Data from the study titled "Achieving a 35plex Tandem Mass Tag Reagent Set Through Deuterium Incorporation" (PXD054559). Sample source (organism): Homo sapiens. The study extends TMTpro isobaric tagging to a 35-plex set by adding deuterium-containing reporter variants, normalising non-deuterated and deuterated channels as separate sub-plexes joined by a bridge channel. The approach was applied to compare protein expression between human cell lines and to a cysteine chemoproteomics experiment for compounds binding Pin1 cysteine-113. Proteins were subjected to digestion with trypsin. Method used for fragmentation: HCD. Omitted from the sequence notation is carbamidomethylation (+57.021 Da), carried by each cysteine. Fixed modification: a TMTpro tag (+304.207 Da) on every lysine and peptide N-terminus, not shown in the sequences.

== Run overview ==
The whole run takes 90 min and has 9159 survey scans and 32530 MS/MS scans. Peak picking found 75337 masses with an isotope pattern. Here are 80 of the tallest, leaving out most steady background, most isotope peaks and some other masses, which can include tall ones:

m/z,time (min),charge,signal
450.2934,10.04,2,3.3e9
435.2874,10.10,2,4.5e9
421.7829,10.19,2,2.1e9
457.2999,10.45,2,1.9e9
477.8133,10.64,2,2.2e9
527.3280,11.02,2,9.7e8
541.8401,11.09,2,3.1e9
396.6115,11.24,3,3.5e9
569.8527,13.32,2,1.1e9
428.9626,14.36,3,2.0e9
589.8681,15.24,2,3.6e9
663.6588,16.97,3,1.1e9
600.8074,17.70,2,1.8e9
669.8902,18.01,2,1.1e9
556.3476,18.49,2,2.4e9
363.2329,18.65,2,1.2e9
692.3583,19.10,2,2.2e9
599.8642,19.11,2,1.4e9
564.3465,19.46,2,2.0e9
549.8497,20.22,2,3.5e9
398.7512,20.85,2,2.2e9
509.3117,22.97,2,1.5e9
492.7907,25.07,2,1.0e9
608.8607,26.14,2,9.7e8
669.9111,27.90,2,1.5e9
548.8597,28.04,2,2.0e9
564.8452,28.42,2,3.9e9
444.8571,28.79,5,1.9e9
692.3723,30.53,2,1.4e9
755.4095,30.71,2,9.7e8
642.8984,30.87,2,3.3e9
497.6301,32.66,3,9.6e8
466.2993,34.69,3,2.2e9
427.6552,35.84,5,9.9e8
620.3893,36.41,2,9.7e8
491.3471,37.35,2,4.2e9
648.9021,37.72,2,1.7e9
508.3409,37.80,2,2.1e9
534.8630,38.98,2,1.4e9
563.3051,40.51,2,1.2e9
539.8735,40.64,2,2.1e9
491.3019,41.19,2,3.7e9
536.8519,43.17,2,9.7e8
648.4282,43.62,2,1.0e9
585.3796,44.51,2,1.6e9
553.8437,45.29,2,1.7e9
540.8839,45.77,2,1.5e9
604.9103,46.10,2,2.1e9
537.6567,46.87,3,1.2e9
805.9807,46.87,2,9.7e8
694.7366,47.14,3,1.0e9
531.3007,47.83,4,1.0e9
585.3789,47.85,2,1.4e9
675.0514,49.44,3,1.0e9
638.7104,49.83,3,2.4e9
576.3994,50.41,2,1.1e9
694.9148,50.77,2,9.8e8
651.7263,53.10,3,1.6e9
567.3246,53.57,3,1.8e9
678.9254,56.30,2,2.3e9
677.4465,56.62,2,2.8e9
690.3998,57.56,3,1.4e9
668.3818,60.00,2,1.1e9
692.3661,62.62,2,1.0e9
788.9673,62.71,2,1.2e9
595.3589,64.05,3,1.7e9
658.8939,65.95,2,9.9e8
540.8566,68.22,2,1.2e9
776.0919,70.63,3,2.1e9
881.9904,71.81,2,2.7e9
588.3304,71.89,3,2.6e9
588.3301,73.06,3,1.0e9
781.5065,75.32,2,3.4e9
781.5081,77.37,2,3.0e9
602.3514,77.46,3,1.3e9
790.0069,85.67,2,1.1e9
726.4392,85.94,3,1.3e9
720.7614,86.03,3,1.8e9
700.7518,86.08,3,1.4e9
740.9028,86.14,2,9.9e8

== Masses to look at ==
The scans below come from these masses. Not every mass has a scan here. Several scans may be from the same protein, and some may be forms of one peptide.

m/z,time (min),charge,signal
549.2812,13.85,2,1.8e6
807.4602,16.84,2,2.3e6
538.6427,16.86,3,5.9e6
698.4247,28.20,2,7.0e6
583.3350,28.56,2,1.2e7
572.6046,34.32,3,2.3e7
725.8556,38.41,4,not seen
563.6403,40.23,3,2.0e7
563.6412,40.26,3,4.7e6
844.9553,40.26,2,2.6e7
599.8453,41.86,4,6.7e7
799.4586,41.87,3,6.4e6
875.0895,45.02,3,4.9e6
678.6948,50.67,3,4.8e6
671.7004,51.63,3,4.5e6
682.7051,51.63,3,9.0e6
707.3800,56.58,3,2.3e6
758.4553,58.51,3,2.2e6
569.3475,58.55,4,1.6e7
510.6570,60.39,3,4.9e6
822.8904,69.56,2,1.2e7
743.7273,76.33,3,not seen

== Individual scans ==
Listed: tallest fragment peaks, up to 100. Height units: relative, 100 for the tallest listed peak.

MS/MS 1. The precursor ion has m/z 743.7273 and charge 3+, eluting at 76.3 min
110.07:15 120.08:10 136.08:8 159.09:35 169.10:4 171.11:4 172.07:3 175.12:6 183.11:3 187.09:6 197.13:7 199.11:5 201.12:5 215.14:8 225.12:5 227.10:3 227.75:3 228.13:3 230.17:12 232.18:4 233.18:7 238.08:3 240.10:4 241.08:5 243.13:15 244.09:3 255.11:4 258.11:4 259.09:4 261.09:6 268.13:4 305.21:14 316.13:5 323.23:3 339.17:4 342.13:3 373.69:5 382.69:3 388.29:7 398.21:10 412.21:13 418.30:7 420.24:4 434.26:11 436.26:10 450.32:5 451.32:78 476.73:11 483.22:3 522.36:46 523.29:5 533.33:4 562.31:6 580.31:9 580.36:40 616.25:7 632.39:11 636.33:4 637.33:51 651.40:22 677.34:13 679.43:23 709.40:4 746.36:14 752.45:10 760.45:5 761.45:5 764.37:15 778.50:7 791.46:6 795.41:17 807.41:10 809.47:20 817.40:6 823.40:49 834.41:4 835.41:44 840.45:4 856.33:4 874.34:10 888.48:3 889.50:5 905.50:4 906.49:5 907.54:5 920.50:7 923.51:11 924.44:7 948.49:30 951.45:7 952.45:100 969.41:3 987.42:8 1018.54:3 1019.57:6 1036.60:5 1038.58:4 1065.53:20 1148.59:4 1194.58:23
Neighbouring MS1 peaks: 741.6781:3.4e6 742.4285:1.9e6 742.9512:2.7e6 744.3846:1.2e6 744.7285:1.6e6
Assignment: DLVQEEEQLMEEK with an M+1 precursor - firm
From: Trinucleotide repeat-containing gene 6A protein (TNRC6A, Q8NDV7)
Peak labels:
* 305.21 = tag ion
* 420.24 = b1
* 451.32 = y1
* 533.33 = b2
* 580.36 = y2
* 632.39 = b3
* 709.40 = y3
* 760.45 = b4
* 761.45 = b4 M+1
* 840.45 = y4
* 889.50 = b5
* 1018.54 = b6

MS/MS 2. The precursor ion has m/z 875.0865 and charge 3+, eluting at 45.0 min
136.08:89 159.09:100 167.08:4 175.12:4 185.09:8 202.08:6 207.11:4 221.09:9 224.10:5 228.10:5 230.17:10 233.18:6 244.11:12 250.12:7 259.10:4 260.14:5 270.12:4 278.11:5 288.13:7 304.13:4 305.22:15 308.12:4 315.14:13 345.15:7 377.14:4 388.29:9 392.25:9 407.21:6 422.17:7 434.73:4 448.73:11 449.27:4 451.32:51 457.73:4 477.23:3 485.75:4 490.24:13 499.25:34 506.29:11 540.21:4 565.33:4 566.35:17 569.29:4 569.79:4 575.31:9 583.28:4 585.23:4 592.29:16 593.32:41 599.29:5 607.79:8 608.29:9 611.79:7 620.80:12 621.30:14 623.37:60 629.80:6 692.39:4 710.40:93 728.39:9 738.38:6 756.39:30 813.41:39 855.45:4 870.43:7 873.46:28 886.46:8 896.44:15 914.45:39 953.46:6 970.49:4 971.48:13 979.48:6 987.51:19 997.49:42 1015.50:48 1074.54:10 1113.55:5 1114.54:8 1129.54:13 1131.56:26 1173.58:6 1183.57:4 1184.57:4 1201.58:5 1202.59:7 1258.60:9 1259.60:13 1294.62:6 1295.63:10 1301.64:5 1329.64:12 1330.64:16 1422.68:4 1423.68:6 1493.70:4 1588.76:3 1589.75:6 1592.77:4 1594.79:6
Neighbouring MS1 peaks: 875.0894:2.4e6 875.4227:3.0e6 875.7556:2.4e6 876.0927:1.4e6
Assignment: SGGSYGTTWGAYGSNYSGDK - firm
From: Trinucleotide repeat-containing gene 6A protein (TNRC6A, Q8NDV7)
Peak labels:
* 136.08 = immonium Y
* 159.09 = immonium W
* 202.08 = internal-SN
* 221.09 = internal-YG
* 244.11 = internal-WG
* 250.12 = internal-NY-CO
* 259.10 = internal-GSN
* 260.14 = internal-TW-CO
* 270.12 = internal-TW-H2O
* 278.11 = internal-NY
* 288.13 = internal-TW
* 305.22 = tag ion
* 308.12 = internal-GSY
* 315.14 = internal-WGA
* 345.15 = internal-TWG
* 392.25 = b1
* 422.17 = internal-YGSN
* 449.27 = b2
* 451.32 = y1
* 506.29 = b3
* 565.33 = a4
* 566.35 = y2
* 575.31 = b4-H2O
* 593.32 = b4
* 623.37 = y3
* 692.39 = y4-H2O
* 710.40 = y4
* 728.39 = a5
* 738.38 = b5-H2O
* 756.39 = b5
* 813.41 = b6
* 855.45 = y5-H2O
* 873.46 = y5
* 886.46 = a7
* 896.44 = b7-H2O
* 914.45 = b7
* 987.51 = y6
* 997.49 = b8-H2O
* 1015.50 = b8
* 1074.54 = y7
* 1113.55 = y8-H2O
* 1114.54 = y8-NH3
* 1131.56 = y8
* 1173.58 = a9
* 1183.57 = b9-H2O
* 1184.57 = b9-H2O M+1
* 1201.58 = b9
* 1202.59 = b9 M+1
* 1258.60 = b10
* 1259.60 = b10 M+1
* 1294.62 = y9
* 1295.63 = y9 M+1
* 1301.64 = a11
* 1329.64 = b11
* 1330.64 = b11 M+1
* 1422.68 = y11
* 1423.68 = y11 M+1

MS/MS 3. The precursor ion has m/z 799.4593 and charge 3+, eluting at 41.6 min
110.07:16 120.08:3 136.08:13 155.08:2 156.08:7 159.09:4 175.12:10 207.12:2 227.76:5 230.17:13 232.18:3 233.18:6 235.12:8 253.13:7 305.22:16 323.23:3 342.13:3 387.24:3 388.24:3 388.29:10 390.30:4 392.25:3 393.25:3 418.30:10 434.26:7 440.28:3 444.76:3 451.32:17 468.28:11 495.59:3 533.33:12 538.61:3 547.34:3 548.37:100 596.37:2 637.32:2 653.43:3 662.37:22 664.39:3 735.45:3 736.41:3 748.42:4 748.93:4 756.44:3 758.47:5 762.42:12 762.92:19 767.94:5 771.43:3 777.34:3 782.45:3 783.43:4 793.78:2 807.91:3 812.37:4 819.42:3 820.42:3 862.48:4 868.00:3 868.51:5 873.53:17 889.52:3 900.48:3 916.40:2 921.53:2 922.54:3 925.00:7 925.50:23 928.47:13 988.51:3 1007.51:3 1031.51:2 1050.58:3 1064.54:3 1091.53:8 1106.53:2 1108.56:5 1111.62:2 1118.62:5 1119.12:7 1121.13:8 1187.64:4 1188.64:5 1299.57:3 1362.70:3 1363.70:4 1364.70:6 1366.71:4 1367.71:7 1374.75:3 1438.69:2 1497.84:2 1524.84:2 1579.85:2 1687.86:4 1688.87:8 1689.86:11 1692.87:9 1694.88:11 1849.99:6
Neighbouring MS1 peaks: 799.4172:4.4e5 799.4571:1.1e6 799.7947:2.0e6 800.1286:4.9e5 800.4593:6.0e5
Assignment: LEDHEYKPLDPK - firm
From: Calcium homeostasis endoplasmic reticulum protein (CHERP, Q8IWX8)
Peak labels:
* 110.07 = immonium H
* 136.08 = immonium Y
* 305.22 = tag ion
* 390.30 = a1
* 418.30 = b1
* 451.32 = y1
* 547.34 = b2
* 548.37 = y2
* 596.37 = internal-YK
* 653.43 = y6²⁺
* 662.37 = b3
* 758.47 = y4-H2O
* 762.42 = b7²⁺
* 762.92 = b7²⁺ M+1
* 793.78 = precursor-NH3³⁺
* 862.48 = internal-HEYK
* 868.00 = y9²⁺
* 868.51 = y9²⁺ M+1
* 873.53 = y5
* 900.48 = a5
* 925.00 = b10²⁺
* 925.50 = y10²⁺
* 928.47 = b5
* 1091.53 = b6

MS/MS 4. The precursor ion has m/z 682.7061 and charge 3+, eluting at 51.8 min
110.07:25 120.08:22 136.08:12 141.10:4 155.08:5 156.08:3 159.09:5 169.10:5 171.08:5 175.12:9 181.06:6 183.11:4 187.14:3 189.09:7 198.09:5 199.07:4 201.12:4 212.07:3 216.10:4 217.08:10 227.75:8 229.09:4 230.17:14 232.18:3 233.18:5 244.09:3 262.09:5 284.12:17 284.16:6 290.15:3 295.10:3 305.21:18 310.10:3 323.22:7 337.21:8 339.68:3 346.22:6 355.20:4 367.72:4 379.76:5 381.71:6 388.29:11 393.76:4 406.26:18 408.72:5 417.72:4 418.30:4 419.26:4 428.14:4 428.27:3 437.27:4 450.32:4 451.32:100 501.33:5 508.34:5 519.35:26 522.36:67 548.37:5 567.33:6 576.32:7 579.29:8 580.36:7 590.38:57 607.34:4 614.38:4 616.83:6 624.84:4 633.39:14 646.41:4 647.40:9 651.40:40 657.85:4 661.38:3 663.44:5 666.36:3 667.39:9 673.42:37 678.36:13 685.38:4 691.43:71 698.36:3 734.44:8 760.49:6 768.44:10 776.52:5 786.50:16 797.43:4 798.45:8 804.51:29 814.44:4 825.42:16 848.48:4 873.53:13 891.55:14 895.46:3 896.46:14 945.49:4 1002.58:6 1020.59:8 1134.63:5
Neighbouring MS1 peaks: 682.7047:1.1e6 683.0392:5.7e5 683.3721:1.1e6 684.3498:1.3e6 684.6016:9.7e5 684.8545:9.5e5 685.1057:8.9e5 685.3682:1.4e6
Assignment: TLATLSENNM[+15.9949]EAK - firm
From: Large ribosomal subunit protein mL46 (MRPL46, Q9H2W6)
Peak labels:
* 183.11 = internal-LS-H2O
* 189.09 = internal-SE-CO
* 199.07 = internal-SE-H2O
* 201.12 = internal-LS
* 216.10 = internal-EN-CO
* 217.08 = internal-SE
* 229.09 = internal-NN
* 244.09 = internal-EN
* 262.09 = internal-NM[+15.9949]
* 305.21 = tag ion
* 406.26 = b1
* 451.32 = y1
* 501.33 = b2-H2O
* 519.35 = b2
* 522.36 = y2
* 590.38 = b3
* 633.39 = y3-H2O
* 651.40 = y3
* 663.44 = a4
* 673.42 = b4-H2O
* 691.43 = b4
* 734.44 = y4-CH4SO
* 776.52 = a5
* 786.50 = b5-H2O
* 804.51 = b5
* 848.48 = y5-CH4SO
* 873.53 = b6-H2O
* 891.55 = b6
* 1002.58 = b7-H2O
* 1020.59 = b7
* 1134.63 = b8

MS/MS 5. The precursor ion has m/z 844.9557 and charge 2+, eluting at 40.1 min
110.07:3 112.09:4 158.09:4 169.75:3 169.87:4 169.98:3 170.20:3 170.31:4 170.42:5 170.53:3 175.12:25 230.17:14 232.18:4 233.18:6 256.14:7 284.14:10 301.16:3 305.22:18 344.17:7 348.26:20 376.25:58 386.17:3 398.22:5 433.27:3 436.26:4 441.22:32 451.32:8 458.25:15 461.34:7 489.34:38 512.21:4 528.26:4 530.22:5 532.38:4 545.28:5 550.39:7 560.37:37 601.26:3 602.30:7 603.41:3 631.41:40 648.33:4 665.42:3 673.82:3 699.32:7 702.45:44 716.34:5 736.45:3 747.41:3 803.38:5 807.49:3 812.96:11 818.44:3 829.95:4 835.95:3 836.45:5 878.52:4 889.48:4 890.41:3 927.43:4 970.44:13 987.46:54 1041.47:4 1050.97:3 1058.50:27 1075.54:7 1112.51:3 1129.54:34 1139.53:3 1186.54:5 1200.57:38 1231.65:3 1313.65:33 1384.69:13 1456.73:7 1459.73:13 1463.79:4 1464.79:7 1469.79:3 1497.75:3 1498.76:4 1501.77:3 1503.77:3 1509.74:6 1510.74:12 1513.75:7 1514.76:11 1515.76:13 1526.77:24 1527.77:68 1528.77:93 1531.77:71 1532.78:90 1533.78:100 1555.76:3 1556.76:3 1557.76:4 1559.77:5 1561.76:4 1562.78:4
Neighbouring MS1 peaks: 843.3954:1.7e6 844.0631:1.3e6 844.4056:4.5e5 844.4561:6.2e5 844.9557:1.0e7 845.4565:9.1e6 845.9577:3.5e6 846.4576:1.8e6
Assignment: ALAAAPSSNGSPWR - firm
From: Large ribosomal subunit protein mL46 (MRPL46, Q9H2W6)
Peak labels:
* 112.09 = immonium R-NH3
* 158.09 = y1-NH3
* 175.12 = y1
* 256.14 = internal-PW-CO
* 284.14 = internal-PW
* 305.22 = tag ion
* 344.17 = y2-NH3
* 348.26 = a1
* 376.25 = b1
* 386.17 = internal-PSSN
* 441.22 = y3-NH3
* 458.25 = y3
* 461.34 = a2
* 489.34 = b2
* 528.26 = y4-NH3
* 530.22 = internal-PSSNGS
* 532.38 = a3
* 545.28 = y4
* 560.37 = b3
* 602.30 = y5
* 603.41 = a4
* 631.41 = b4
* 648.33 = y13-H2O²⁺
* 699.32 = y6-NH3
* 702.45 = b5
* 716.34 = y6
* 803.38 = y7
* 835.95 = precursor-H2O²⁺
* 836.45 = precursor-NH3²⁺
* 890.41 = y8
* 970.44 = y9-NH3
* 987.46 = y9
* 1041.47 = y10-NH3
* 1058.50 = y10
* 1112.51 = y11-NH3
* 1129.54 = y11
* 1200.57 = y12
* 1231.65 = b11
* 1313.65 = y13
* 1497.75 = b13-NH3
* 1498.76 = b13-NH3 M+1

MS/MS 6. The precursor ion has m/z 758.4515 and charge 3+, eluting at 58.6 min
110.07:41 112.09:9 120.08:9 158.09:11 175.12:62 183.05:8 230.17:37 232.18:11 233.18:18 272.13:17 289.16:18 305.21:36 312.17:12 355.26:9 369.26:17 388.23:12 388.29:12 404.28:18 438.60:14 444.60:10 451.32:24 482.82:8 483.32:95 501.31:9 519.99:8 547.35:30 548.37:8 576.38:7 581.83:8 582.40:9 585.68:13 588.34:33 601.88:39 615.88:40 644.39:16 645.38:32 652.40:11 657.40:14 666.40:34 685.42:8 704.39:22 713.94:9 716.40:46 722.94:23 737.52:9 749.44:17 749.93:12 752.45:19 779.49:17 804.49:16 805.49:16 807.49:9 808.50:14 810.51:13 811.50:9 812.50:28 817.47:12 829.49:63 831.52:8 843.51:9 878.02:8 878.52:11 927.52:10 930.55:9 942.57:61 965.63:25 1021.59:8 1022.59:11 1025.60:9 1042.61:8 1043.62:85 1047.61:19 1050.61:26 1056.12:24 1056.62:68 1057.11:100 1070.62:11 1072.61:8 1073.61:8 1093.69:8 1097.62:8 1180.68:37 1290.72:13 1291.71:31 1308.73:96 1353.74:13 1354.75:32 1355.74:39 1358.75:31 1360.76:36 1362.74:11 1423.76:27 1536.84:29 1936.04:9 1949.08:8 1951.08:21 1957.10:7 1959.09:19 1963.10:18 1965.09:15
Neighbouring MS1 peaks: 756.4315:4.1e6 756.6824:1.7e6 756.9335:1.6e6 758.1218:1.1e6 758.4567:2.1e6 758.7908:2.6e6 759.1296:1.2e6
Assignment: KIDQHTLLQSIVNR - good
From: Trinucleotide repeat-containing gene 6A protein (TNRC6A, Q8NDV7)
Peak labels:
* 110.07 = immonium H
* 112.09 = immonium R-NH3
* 158.09 = y1-NH3
* 175.12 = y1
* 272.13 = y2-NH3
* 289.16 = y2
* 305.21 = tag ion
* 369.26 = b1²⁺
* 388.23 = y3
* 483.32 = b3²⁺
* 501.31 = y4
* 547.35 = b4²⁺
* 581.83 = y10-H2O²⁺
* 588.34 = y5
* 615.88 = b5²⁺
* 657.40 = b6-H2O²⁺
* 666.40 = b6²⁺
* 713.94 = b7-H2O²⁺
* 716.40 = y6
* 722.94 = b7²⁺
* 737.52 = b1
* 752.45 = precursor-H2O³⁺
* 779.49 = b8²⁺
* 829.49 = y7
* 843.51 = b9²⁺
* 878.02 = b10-H2O²⁺
* 878.52 = b10-NH3²⁺
* 942.57 = y8
* 965.63 = b3
* 1025.60 = y9-H2O
* 1043.62 = y9
* 1093.69 = b4
* 1180.68 = y10
* 1290.72 = y11-H2O
* 1291.71 = y11-NH3
* 1308.73 = y11
* 1423.76 = y12
* 1536.84 = y13

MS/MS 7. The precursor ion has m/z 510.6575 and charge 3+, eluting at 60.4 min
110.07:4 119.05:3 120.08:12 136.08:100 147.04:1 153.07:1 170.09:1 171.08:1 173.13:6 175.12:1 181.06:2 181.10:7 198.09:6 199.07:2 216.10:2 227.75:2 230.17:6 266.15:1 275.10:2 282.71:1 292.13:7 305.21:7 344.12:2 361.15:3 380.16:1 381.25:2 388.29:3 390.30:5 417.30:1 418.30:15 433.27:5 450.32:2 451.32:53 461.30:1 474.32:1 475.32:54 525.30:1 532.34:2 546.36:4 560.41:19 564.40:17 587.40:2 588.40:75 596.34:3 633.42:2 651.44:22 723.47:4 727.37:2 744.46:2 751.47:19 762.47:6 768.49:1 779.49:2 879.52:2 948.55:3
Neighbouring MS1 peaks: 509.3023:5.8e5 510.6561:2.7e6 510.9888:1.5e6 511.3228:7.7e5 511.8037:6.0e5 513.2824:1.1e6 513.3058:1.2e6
Assignment: IGIYQSLK - firm
From: Brain mitochondrial carrier protein 1 (SLC25A14, O95258)
Peak labels:
* 136.08 = immonium Y
* 198.09 = internal-QS-H2O
* 216.10 = internal-QS
* 282.71 = y2²⁺
* 292.13 = internal-YQ
* 305.21 = tag ion
* 381.25 = y4-H2O²⁺
* 390.30 = a1
* 418.30 = b1
* 451.32 = y1
* 475.32 = b2
* 560.41 = a3
* 564.40 = y2
* 588.40 = b3
* 633.42 = y3-H2O
* 651.44 = y3
* 723.47 = a4
* 751.47 = b4
* 762.47 = y4-NH3
* 779.49 = y4
* 879.52 = b5
* 948.55 = b6-H2O

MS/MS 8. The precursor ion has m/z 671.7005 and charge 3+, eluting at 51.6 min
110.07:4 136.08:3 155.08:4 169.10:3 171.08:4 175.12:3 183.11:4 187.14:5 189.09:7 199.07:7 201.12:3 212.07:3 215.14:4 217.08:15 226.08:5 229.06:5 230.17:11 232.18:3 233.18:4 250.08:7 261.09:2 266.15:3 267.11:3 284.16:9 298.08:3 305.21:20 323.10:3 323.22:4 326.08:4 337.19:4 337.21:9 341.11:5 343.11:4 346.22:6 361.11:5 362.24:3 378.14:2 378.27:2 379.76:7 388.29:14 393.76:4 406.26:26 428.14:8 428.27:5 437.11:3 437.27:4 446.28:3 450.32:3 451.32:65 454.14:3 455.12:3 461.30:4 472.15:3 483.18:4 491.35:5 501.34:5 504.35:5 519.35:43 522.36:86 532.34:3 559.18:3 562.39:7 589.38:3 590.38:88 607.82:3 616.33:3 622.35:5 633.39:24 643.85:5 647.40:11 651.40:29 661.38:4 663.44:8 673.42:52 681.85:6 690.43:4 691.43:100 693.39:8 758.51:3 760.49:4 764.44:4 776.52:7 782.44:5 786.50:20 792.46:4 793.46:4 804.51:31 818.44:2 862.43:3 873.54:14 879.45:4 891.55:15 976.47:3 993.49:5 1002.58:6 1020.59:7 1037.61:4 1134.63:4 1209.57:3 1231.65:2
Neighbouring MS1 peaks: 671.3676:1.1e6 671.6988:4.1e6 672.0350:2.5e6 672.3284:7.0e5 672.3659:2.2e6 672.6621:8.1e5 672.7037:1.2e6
Relative to scan 4, the neutral mass is about 33.02 Da lighter. Shared peaks include scan 4's b4, b5, b6, b7, b8, y1, y2 and y3.
Assignment: TLATLSENN[-17.0265]MEAK - good
From: Large ribosomal subunit protein mL46 (MRPL46, Q9H2W6)
Peak labels:
* 183.11 = internal-LS-H2O
* 187.14 = internal-TL-CO
* 189.09 = internal-SE-CO
* 199.07 = internal-SE-H2O
* 201.12 = internal-LS
* 212.07 = internal-NN[-17.0265]
* 215.14 = internal-TL
* 217.08 = internal-SE
* 229.06 = internal-N[-17.0265]M
* 261.09 = internal-ME
* 305.21 = tag ion
* 323.10 = internal-ENN[-17.0265]-H2O
* 341.11 = internal-ENN[-17.0265]
* 343.11 = internal-NN[-17.0265]M
* 378.27 = a1
* 406.26 = b1
* 428.14 = internal-SENN[-17.0265]
* 451.32 = y1
* 472.15 = internal-ENN[-17.0265]M
* 491.35 = a2
* 501.34 = b2-H2O
* 504.35 = y2-H2O
* 519.35 = b2
* 522.36 = y2
* 562.39 = a3
* 590.38 = b3
* 633.39 = y3-H2O
* 651.40 = y3
* 663.44 = a4
* 673.42 = b4-H2O
* 691.43 = b4
* 764.44 = y4-H2O
* 776.52 = a5
* 782.44 = y4
* 786.50 = b5-H2O
* 804.51 = b5
* 862.43 = y5-NH3
* 873.54 = b6-H2O
* 879.45 = y5
* 891.55 = b6
* 976.47 = y6-NH3
* 993.49 = y6
* 1002.58 = b7-H2O
* 1020.59 = b7
* 1134.63 = b8
* 1209.57 = y8
* 1231.65 = b9

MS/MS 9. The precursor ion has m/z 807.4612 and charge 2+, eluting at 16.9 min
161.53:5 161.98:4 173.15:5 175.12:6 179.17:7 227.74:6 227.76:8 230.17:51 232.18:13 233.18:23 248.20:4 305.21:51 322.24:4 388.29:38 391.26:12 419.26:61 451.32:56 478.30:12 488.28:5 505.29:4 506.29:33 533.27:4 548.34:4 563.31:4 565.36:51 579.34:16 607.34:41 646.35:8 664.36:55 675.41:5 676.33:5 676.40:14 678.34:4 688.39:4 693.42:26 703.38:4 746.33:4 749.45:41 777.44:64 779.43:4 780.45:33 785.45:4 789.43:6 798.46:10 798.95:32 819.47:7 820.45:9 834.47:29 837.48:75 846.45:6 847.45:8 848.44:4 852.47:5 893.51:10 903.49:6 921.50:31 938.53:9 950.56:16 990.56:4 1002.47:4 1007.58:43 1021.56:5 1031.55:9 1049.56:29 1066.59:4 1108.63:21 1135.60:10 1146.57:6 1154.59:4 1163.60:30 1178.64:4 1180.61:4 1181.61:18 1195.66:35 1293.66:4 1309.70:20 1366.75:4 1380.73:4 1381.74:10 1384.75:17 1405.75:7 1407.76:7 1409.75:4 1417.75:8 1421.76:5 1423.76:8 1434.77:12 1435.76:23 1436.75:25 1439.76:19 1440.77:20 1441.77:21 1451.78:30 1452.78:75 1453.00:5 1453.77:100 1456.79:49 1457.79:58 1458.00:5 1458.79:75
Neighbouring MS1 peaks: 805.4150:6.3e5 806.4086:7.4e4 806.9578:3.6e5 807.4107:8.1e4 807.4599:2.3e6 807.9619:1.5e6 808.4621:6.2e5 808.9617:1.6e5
Assignment: NSTGLGSQNK - firm
From: Trinucleotide repeat-containing gene 6A protein (TNRC6A, Q8NDV7)
Peak labels:
* 305.21 = tag ion
* 391.26 = a1
* 419.26 = b1
* 451.32 = y1
* 478.30 = a2
* 488.28 = b2-H2O
* 506.29 = b2
* 548.34 = y2-NH3
* 565.36 = y2
* 579.34 = a3
* 607.34 = b3
* 646.35 = b4-H2O
* 664.36 = b4
* 675.41 = y3-H2O
* 676.40 = y3-NH3
* 693.42 = y3
* 749.45 = a5
* 777.44 = b5
* 780.45 = y4
* 798.46 = precursor-H2O²⁺
* 798.95 = precursor-NH3²⁺
* 819.47 = y5-H2O
* 820.45 = y5-NH3
* 834.47 = b6
* 837.48 = y5
* 893.51 = a7
* 903.49 = b7-H2O
* 921.50 = b7
* 950.56 = y6
* 990.56 = y7-NH3
* 1007.58 = y7
* 1021.56 = a8
* 1031.55 = b8-H2O
* 1049.56 = b8
* 1108.63 = y8
* 1135.60 = a9
* 1146.57 = b9-NH3
* 1163.60 = b9
* 1178.64 = y9-NH3
* 1195.66 = y9

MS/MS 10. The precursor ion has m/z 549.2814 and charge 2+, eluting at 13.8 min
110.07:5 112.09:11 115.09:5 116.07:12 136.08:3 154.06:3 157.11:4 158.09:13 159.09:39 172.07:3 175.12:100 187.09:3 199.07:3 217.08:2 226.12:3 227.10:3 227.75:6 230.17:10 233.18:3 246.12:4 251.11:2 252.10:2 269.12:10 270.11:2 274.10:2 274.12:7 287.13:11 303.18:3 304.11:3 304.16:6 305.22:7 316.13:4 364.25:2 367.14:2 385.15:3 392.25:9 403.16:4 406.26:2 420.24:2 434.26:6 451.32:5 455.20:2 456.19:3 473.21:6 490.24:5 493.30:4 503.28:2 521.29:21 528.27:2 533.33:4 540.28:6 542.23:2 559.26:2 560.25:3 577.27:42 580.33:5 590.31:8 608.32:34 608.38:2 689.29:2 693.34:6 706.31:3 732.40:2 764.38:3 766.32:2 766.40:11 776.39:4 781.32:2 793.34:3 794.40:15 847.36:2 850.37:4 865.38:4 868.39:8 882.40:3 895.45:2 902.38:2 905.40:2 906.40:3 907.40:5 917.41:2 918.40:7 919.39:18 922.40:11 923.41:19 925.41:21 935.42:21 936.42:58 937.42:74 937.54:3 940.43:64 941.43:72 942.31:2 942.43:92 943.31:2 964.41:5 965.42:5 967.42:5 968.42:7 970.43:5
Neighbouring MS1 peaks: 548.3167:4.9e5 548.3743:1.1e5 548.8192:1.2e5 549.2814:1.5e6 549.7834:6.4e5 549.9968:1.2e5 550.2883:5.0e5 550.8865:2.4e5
Assignment: SESSNNR - good
From: Trinucleotide repeat-containing gene 6A protein (TNRC6A, Q8NDV7)
Peak labels:
* 112.09 = immonium R-NH3
* 157.11 = y1-H2O
* 158.09 = y1-NH3
* 175.12 = y1
* 304.11 = internal-ESS
* 364.25 = a1
* 392.25 = b1
* 403.16 = internal-SSNN
* 473.21 = y4-NH3
* 490.24 = y4
* 493.30 = a2
* 503.28 = b2-H2O
* 521.29 = b2
* 540.28 = precursor-H2O²⁺
* 559.26 = y5-H2O
* 560.25 = y5-NH3
* 577.27 = y5
* 580.33 = a3
* 590.31 = b3-H2O
* 608.32 = b3
* 689.29 = y6-NH3
* 706.31 = y6

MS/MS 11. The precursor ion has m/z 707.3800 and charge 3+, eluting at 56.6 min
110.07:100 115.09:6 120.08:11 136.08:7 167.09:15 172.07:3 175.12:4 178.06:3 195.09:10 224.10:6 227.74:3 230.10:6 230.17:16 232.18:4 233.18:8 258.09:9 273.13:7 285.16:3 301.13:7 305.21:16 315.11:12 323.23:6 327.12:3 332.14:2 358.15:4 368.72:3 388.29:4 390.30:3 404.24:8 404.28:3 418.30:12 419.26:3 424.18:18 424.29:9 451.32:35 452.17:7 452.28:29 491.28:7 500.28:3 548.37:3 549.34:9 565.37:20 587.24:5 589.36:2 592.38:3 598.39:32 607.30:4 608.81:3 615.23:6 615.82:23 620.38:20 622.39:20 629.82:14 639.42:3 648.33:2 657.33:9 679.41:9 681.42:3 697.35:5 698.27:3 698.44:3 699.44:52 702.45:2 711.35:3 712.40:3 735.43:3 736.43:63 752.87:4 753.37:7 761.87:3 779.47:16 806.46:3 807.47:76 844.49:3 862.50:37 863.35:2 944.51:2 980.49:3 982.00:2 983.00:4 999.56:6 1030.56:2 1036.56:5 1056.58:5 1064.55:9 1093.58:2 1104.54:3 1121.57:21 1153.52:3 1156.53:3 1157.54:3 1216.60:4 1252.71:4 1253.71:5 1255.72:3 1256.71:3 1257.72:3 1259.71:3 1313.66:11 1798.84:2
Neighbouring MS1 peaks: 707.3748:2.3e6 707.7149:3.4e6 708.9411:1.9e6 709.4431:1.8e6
Assignment: FLGNAPCGHYTFK - firm
From: Large ribosomal subunit protein mL46 (MRPL46, Q9H2W6)
Peak labels:
* 110.07 = immonium H
* 120.08 = immonium F
* 136.08 = immonium Y
* 167.09 = internal-GH-CO
* 172.07 = internal-GN
* 195.09 = internal-GH
* 230.10 = internal-PC-CO
* 258.09 = internal-PC
* 273.13 = internal-HY-CO
* 285.16 = internal-LGN
* 301.13 = internal-HY
* 305.21 = tag ion
* 315.11 = internal-PCG
* 358.15 = internal-GHY
* 424.29 = a1
* 451.32 = y1
* 452.17 = internal-PCGH
* 452.28 = b1
* 491.28 = y5-H2O²⁺
* 500.28 = y5²⁺
* 565.37 = b2
* 598.39 = y2
* 608.81 = y7²⁺
* 615.23 = internal-PCGHY
* 622.39 = b3
* 629.82 = b9²⁺
* 648.33 = y8-H2O²⁺
* 657.33 = y8²⁺
* 681.42 = y3-H2O
* 699.44 = y3
* 711.35 = b10²⁺
* 736.43 = b4
* 752.87 = b11-H2O²⁺
* 753.37 = b11-H2O²⁺ M+1
* 761.87 = b11²⁺
* 779.47 = a5
* 807.47 = b5
* 844.49 = y4-H2O
* 862.50 = y4
* 999.56 = y5
* 1036.56 = a7
* 1056.58 = y6
* 1064.55 = b7
* 1093.58 = a8
* 1104.54 = b8-NH3
* 1121.57 = b8
* 1216.60 = y7
* 1313.66 = y8

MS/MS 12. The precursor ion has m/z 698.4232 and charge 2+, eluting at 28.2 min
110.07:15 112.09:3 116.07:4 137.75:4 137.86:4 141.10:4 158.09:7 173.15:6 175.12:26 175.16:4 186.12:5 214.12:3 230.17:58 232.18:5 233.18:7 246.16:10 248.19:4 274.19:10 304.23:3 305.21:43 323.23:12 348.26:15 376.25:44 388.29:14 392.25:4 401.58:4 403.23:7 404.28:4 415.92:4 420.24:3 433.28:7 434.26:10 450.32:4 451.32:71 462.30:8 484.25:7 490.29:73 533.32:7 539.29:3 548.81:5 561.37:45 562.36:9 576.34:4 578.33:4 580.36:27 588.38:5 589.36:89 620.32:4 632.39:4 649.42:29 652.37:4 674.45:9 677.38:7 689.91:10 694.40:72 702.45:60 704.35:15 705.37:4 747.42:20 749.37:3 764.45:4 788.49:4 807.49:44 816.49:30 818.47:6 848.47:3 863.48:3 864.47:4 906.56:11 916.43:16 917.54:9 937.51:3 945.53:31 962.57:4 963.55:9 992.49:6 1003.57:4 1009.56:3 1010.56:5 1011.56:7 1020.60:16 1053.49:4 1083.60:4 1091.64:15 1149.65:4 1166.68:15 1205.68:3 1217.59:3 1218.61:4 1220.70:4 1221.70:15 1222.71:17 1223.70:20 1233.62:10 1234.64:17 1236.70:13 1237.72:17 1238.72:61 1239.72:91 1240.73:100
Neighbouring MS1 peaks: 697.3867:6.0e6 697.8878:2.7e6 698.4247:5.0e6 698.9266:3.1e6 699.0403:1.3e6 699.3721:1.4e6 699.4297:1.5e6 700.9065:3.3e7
Assignment: ANVINEK - good
From: Sodium-dependent neutral amino acid transporter B(0)AT2 (SLC6A15, Q9H2J7)
Peak labels:
* 186.12 = internal-NV-CO
* 214.12 = internal-NV
* 305.21 = tag ion
* 348.26 = a1
* 376.25 = b1
* 451.32 = y1
* 462.30 = a2
* 490.29 = b2
* 561.37 = a3
* 580.36 = y2
* 589.36 = b3
* 674.45 = a4
* 677.38 = y3-NH3
* 689.91 = precursor-NH3²⁺
* 694.40 = y3
* 702.45 = b4
* 788.49 = a5
* 807.49 = y4
* 816.49 = b5
* 906.56 = y5
* 917.54 = a6
* 945.53 = b6
* 1003.57 = y6-NH3
* 1020.60 = y6

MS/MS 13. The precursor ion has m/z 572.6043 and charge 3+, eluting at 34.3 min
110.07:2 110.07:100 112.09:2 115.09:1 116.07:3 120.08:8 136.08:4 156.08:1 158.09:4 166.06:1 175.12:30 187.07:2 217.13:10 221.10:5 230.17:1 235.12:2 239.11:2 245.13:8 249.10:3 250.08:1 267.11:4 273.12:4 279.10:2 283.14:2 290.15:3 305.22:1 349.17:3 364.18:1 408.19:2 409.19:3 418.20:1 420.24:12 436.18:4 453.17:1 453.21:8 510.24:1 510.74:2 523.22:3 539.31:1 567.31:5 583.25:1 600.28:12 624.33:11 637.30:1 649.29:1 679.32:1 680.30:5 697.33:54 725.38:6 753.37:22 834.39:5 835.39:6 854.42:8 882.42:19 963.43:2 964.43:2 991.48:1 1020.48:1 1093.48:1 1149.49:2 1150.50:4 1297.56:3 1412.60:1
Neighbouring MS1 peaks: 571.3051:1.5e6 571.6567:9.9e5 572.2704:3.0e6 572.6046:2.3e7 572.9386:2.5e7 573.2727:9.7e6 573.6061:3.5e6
Assignment: DFGEEHPFYDR - firm
From: U3 small nucleolar RNA-associated protein 25 homolog (UTP25, Q68CQ4)
Peak labels:
* 110.07 = immonium H
* 112.09 = immonium R-NH3
* 120.08 = immonium F
* 136.08 = immonium Y
* 158.09 = y1-NH3
* 175.12 = y1
* 187.07 = internal-GE
* 217.13 = internal-PF-CO
* 235.12 = internal-HP
* 239.11 = internal-EH-CO
* 245.13 = internal-PF
* 249.10 = internal-EH-H2O
* 267.11 = internal-EH
* 273.12 = y2-NH3
* 279.10 = internal-YD
* 290.15 = y2
* 305.22 = tag ion
* 349.17 = y5²⁺
* 408.19 = internal-PFY
* 420.24 = b1
* 436.18 = y3-NH3
* 453.17 = internal-GEEH
* 453.21 = y3
* 510.24 = b6²⁺
* 523.22 = internal-PFYD
* 539.31 = a2
* 567.31 = b2
* 583.25 = y4-NH3
* 600.28 = y4
* 624.33 = b3
* 679.32 = y5-H2O
* 680.30 = y5-NH3
* 697.33 = y5
* 725.38 = a4
* 753.37 = b4
* 834.39 = y6
* 854.42 = a5
* 882.42 = b5
* 963.43 = y7
* 1149.49 = y9

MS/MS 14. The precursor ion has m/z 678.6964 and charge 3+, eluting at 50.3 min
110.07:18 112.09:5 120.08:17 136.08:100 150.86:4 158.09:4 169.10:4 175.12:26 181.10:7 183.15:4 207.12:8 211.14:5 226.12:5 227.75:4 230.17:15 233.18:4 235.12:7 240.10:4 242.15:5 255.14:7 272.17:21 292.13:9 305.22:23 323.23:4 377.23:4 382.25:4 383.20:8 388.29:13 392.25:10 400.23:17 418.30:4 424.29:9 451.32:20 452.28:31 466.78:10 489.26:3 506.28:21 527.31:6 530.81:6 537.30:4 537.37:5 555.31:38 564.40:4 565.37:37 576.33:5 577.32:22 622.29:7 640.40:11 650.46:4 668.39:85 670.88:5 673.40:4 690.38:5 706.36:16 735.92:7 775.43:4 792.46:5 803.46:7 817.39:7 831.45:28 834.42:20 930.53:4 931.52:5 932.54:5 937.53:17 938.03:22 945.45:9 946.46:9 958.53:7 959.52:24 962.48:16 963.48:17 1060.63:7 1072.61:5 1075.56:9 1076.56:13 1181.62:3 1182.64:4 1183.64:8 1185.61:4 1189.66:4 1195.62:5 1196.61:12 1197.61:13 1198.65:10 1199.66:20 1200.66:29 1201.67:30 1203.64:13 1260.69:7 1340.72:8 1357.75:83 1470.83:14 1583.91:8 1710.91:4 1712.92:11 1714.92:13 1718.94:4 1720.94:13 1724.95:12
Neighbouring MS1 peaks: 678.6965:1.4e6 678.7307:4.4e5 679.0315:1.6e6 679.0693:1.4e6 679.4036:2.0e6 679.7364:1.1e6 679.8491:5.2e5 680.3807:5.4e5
Assignment: SYLYQLQQEAPHPR - firm
From: N-chimaerin (CHN1, P15882)
Peak labels:
* 110.07 = immonium H
* 112.09 = immonium R-NH3
* 136.08 = immonium Y
* 158.09 = y1-NH3
* 169.10 = internal-AP
* 175.12 = y1
* 207.12 = internal-PH-CO
* 235.12 = internal-PH
* 242.15 = internal-QL
* 255.14 = y2-NH3
* 272.17 = y2
* 292.13 = internal-YQ
* 305.22 = tag ion
* 392.25 = b1
* 489.26 = y4-NH3
* 506.28 = y4
* 527.31 = a2
* 537.30 = b2-H2O
* 555.31 = b2
* 577.32 = y5
* 640.40 = a3
* 668.39 = b3
* 706.36 = y6
* 803.46 = a4
* 817.39 = y7-NH3
* 831.45 = b4
* 834.42 = y7
* 931.52 = a5
* 945.45 = y8-NH3
* 946.46 = y8-NH3 M+1
* 959.52 = b5
* 962.48 = y8
* 963.48 = y8 M+1
* 1072.61 = b6
* 1075.56 = y9
* 1182.64 = b7-H2O
* 1183.64 = b7-NH3
* 1185.61 = y10-H2O
* 1200.66 = b7
* 1201.67 = b7 M+1
* 1203.64 = y10

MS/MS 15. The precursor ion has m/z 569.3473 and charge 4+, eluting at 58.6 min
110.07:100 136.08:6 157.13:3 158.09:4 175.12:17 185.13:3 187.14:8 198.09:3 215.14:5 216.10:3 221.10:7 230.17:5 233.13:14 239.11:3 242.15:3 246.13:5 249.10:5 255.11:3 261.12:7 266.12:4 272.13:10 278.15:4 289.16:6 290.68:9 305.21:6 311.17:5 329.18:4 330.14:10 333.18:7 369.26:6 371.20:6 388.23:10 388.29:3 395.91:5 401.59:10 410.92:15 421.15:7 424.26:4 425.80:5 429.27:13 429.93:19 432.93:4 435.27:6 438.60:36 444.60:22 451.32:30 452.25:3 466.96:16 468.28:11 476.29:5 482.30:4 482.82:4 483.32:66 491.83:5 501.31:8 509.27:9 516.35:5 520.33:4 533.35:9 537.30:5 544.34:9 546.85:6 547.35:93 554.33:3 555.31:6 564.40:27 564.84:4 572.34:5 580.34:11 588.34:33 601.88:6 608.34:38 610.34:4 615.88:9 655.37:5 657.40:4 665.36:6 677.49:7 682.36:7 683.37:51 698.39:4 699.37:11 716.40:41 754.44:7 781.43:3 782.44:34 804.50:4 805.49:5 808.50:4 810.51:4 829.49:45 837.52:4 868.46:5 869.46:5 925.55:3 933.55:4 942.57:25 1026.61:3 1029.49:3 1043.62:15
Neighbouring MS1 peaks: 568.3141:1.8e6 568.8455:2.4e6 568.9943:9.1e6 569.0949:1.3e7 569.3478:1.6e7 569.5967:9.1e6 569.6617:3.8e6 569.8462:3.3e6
Assignment: KIDQHTLLQSIVNR with an M+1 precursor - firm
From: Trinucleotide repeat-containing gene 6A protein (TNRC6A, Q8NDV7)
Peak labels:
* 110.07 = immonium H
* 158.09 = y1-NH3
* 175.12 = y1
* 187.14 = internal-TL-CO
* 198.09 = internal-QS-H2O
* 215.14 = internal-TL
* 216.10 = internal-QS
* 221.10 = internal-HT-H2O
* 239.11 = internal-HT
* 242.15 = internal-LQ
* 266.12 = internal-QH
* 272.13 = y2-NH3
* 289.16 = y2
* 305.21 = tag ion
* 311.17 = internal-LQS-H2O
* 329.18 = internal-LQS
* 369.26 = b1²⁺
* 371.20 = y3-NH3
* 388.23 = y3
* 410.92 = b5³⁺
* 425.80 = b2²⁺
* 444.60 = b6³⁺
* 482.30 = b7³⁺
* 483.32 = b3²⁺
* 501.31 = y4
* 547.35 = b4²⁺
* 564.84 = precursor-NH3⁴⁺
* 588.34 = y5
* 615.88 = b5²⁺
* 657.40 = b6-H2O²⁺
* 698.39 = y6-H2O
* 699.37 = y6-NH3
* 716.40 = y6
* 829.49 = y7
* 925.55 = y8-NH3
* 942.57 = y8
* 1043.62 = y9

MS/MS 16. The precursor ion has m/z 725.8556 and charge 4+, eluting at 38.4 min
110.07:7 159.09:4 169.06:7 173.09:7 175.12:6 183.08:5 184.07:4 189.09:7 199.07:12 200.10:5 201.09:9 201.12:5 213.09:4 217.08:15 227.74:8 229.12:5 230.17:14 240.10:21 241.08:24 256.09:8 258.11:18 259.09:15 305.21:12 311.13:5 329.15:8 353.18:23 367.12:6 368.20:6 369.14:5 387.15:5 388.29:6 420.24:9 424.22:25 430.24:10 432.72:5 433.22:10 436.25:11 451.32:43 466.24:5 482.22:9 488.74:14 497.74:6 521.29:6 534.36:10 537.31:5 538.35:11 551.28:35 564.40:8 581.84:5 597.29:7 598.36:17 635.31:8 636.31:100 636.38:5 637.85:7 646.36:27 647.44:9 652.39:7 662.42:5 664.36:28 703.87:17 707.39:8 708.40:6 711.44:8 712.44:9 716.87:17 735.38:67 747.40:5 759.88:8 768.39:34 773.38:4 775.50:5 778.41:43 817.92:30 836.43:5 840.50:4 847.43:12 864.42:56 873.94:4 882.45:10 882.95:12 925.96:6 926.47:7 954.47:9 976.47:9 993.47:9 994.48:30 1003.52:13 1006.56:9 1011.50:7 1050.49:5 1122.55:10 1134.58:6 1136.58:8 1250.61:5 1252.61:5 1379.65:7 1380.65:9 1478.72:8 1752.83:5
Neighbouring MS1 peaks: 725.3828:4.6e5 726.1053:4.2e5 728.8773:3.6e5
Assignment: DTDVEEGSEVEDERPAWNSK - firm
From: Sodium-dependent neutral amino acid transporter B(0)AT2 (SLC6A15, Q9H2J7)
Peak labels:
* 159.09 = immonium W
* 305.21 = tag ion
* 420.24 = b1
* 451.32 = y1
* 521.29 = b2
* 538.35 = y2
* 581.84 = y7²⁺
* 636.31 = b3
* 637.85 = y8-NH3²⁺
* 646.36 = y8²⁺
* 652.39 = y3
* 703.87 = y9²⁺
* 707.39 = a4
* 735.38 = b4
* 759.88 = y10-NH3²⁺
* 768.39 = y10²⁺
* 817.92 = y11²⁺
* 836.43 = a5
* 864.42 = b5
* 882.45 = y12²⁺
* 882.95 = y12²⁺ M+1
* 925.96 = y13²⁺
* 926.47 = y13²⁺ M+1
* 954.47 = y14²⁺
* 993.47 = b6
* 1006.56 = y6
* 1050.49 = b7

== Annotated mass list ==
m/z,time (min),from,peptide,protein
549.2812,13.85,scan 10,SESSNNR,TNRC6A
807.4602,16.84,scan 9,NSTGLGSQNK,TNRC6A
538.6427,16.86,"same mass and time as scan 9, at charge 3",NSTGLGSQNK,TNRC6A
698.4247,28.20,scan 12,ANVINEK,SLC6A15
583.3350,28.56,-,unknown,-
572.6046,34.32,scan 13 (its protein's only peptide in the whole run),DFGEEHPFYDR,UTP25 (rests on one peptide)
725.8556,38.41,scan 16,DTDVEEGSEVEDERPAWNSK,SLC6A15
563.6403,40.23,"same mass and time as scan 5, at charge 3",ALAAAPSSNGSPWR,MRPL46
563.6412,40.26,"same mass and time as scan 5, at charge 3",ALAAAPSSNGSPWR,MRPL46
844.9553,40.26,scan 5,ALAAAPSSNGSPWR,MRPL46
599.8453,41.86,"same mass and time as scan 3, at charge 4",LEDHEYKPLDPK,CHERP
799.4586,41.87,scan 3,LEDHEYKPLDPK,CHERP
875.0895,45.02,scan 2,SGGSYGTTWGAYGSNYSGDK,TNRC6A
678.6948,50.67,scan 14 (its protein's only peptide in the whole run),SYLYQLQQEAPHPR,CHN1 (rests on one peptide)
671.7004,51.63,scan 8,TLATLSENN[-17.0265]MEAK,MRPL46
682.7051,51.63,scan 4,TLATLSENNM[+15.9949]EAK,MRPL46
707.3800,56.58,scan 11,FLGNAPCGHYTFK,MRPL46
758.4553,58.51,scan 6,KIDQHTLLQSIVNR,TNRC6A
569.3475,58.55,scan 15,KIDQHTLLQSIVNR with an M+1 precursor,TNRC6A
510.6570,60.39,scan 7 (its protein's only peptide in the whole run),IGIYQSLK,SLC25A14 (rests on one peptide)
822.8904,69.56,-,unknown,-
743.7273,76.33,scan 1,DLVQEEEQLMEEK with an M+1 precursor,TNRC6A

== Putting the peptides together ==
- Scans 1, 2, 6, 9, 10 and 15: 5 peptides of Trinucleotide repeat-containing gene 6A protein (TNRC6A, Q8NDV7). These scans cover residues 19-31, 285-294, 335-341, 514-533 and 697-710 of its 1962 residues.
- Scans 4, 5, 8 and 11: 3 peptides of Large ribosomal subunit protein mL46 (MRPL46, Q9H2W6). These scans cover residues 33-46 and 191-216 of its 279 residues.
- Scans 12 and 16: 2 peptides of Sodium-dependent neutral amino acid transporter B(0)AT2 (SLC6A15, Q9H2J7). These scans cover residues 48-67 and 360-366 of its 730 residues.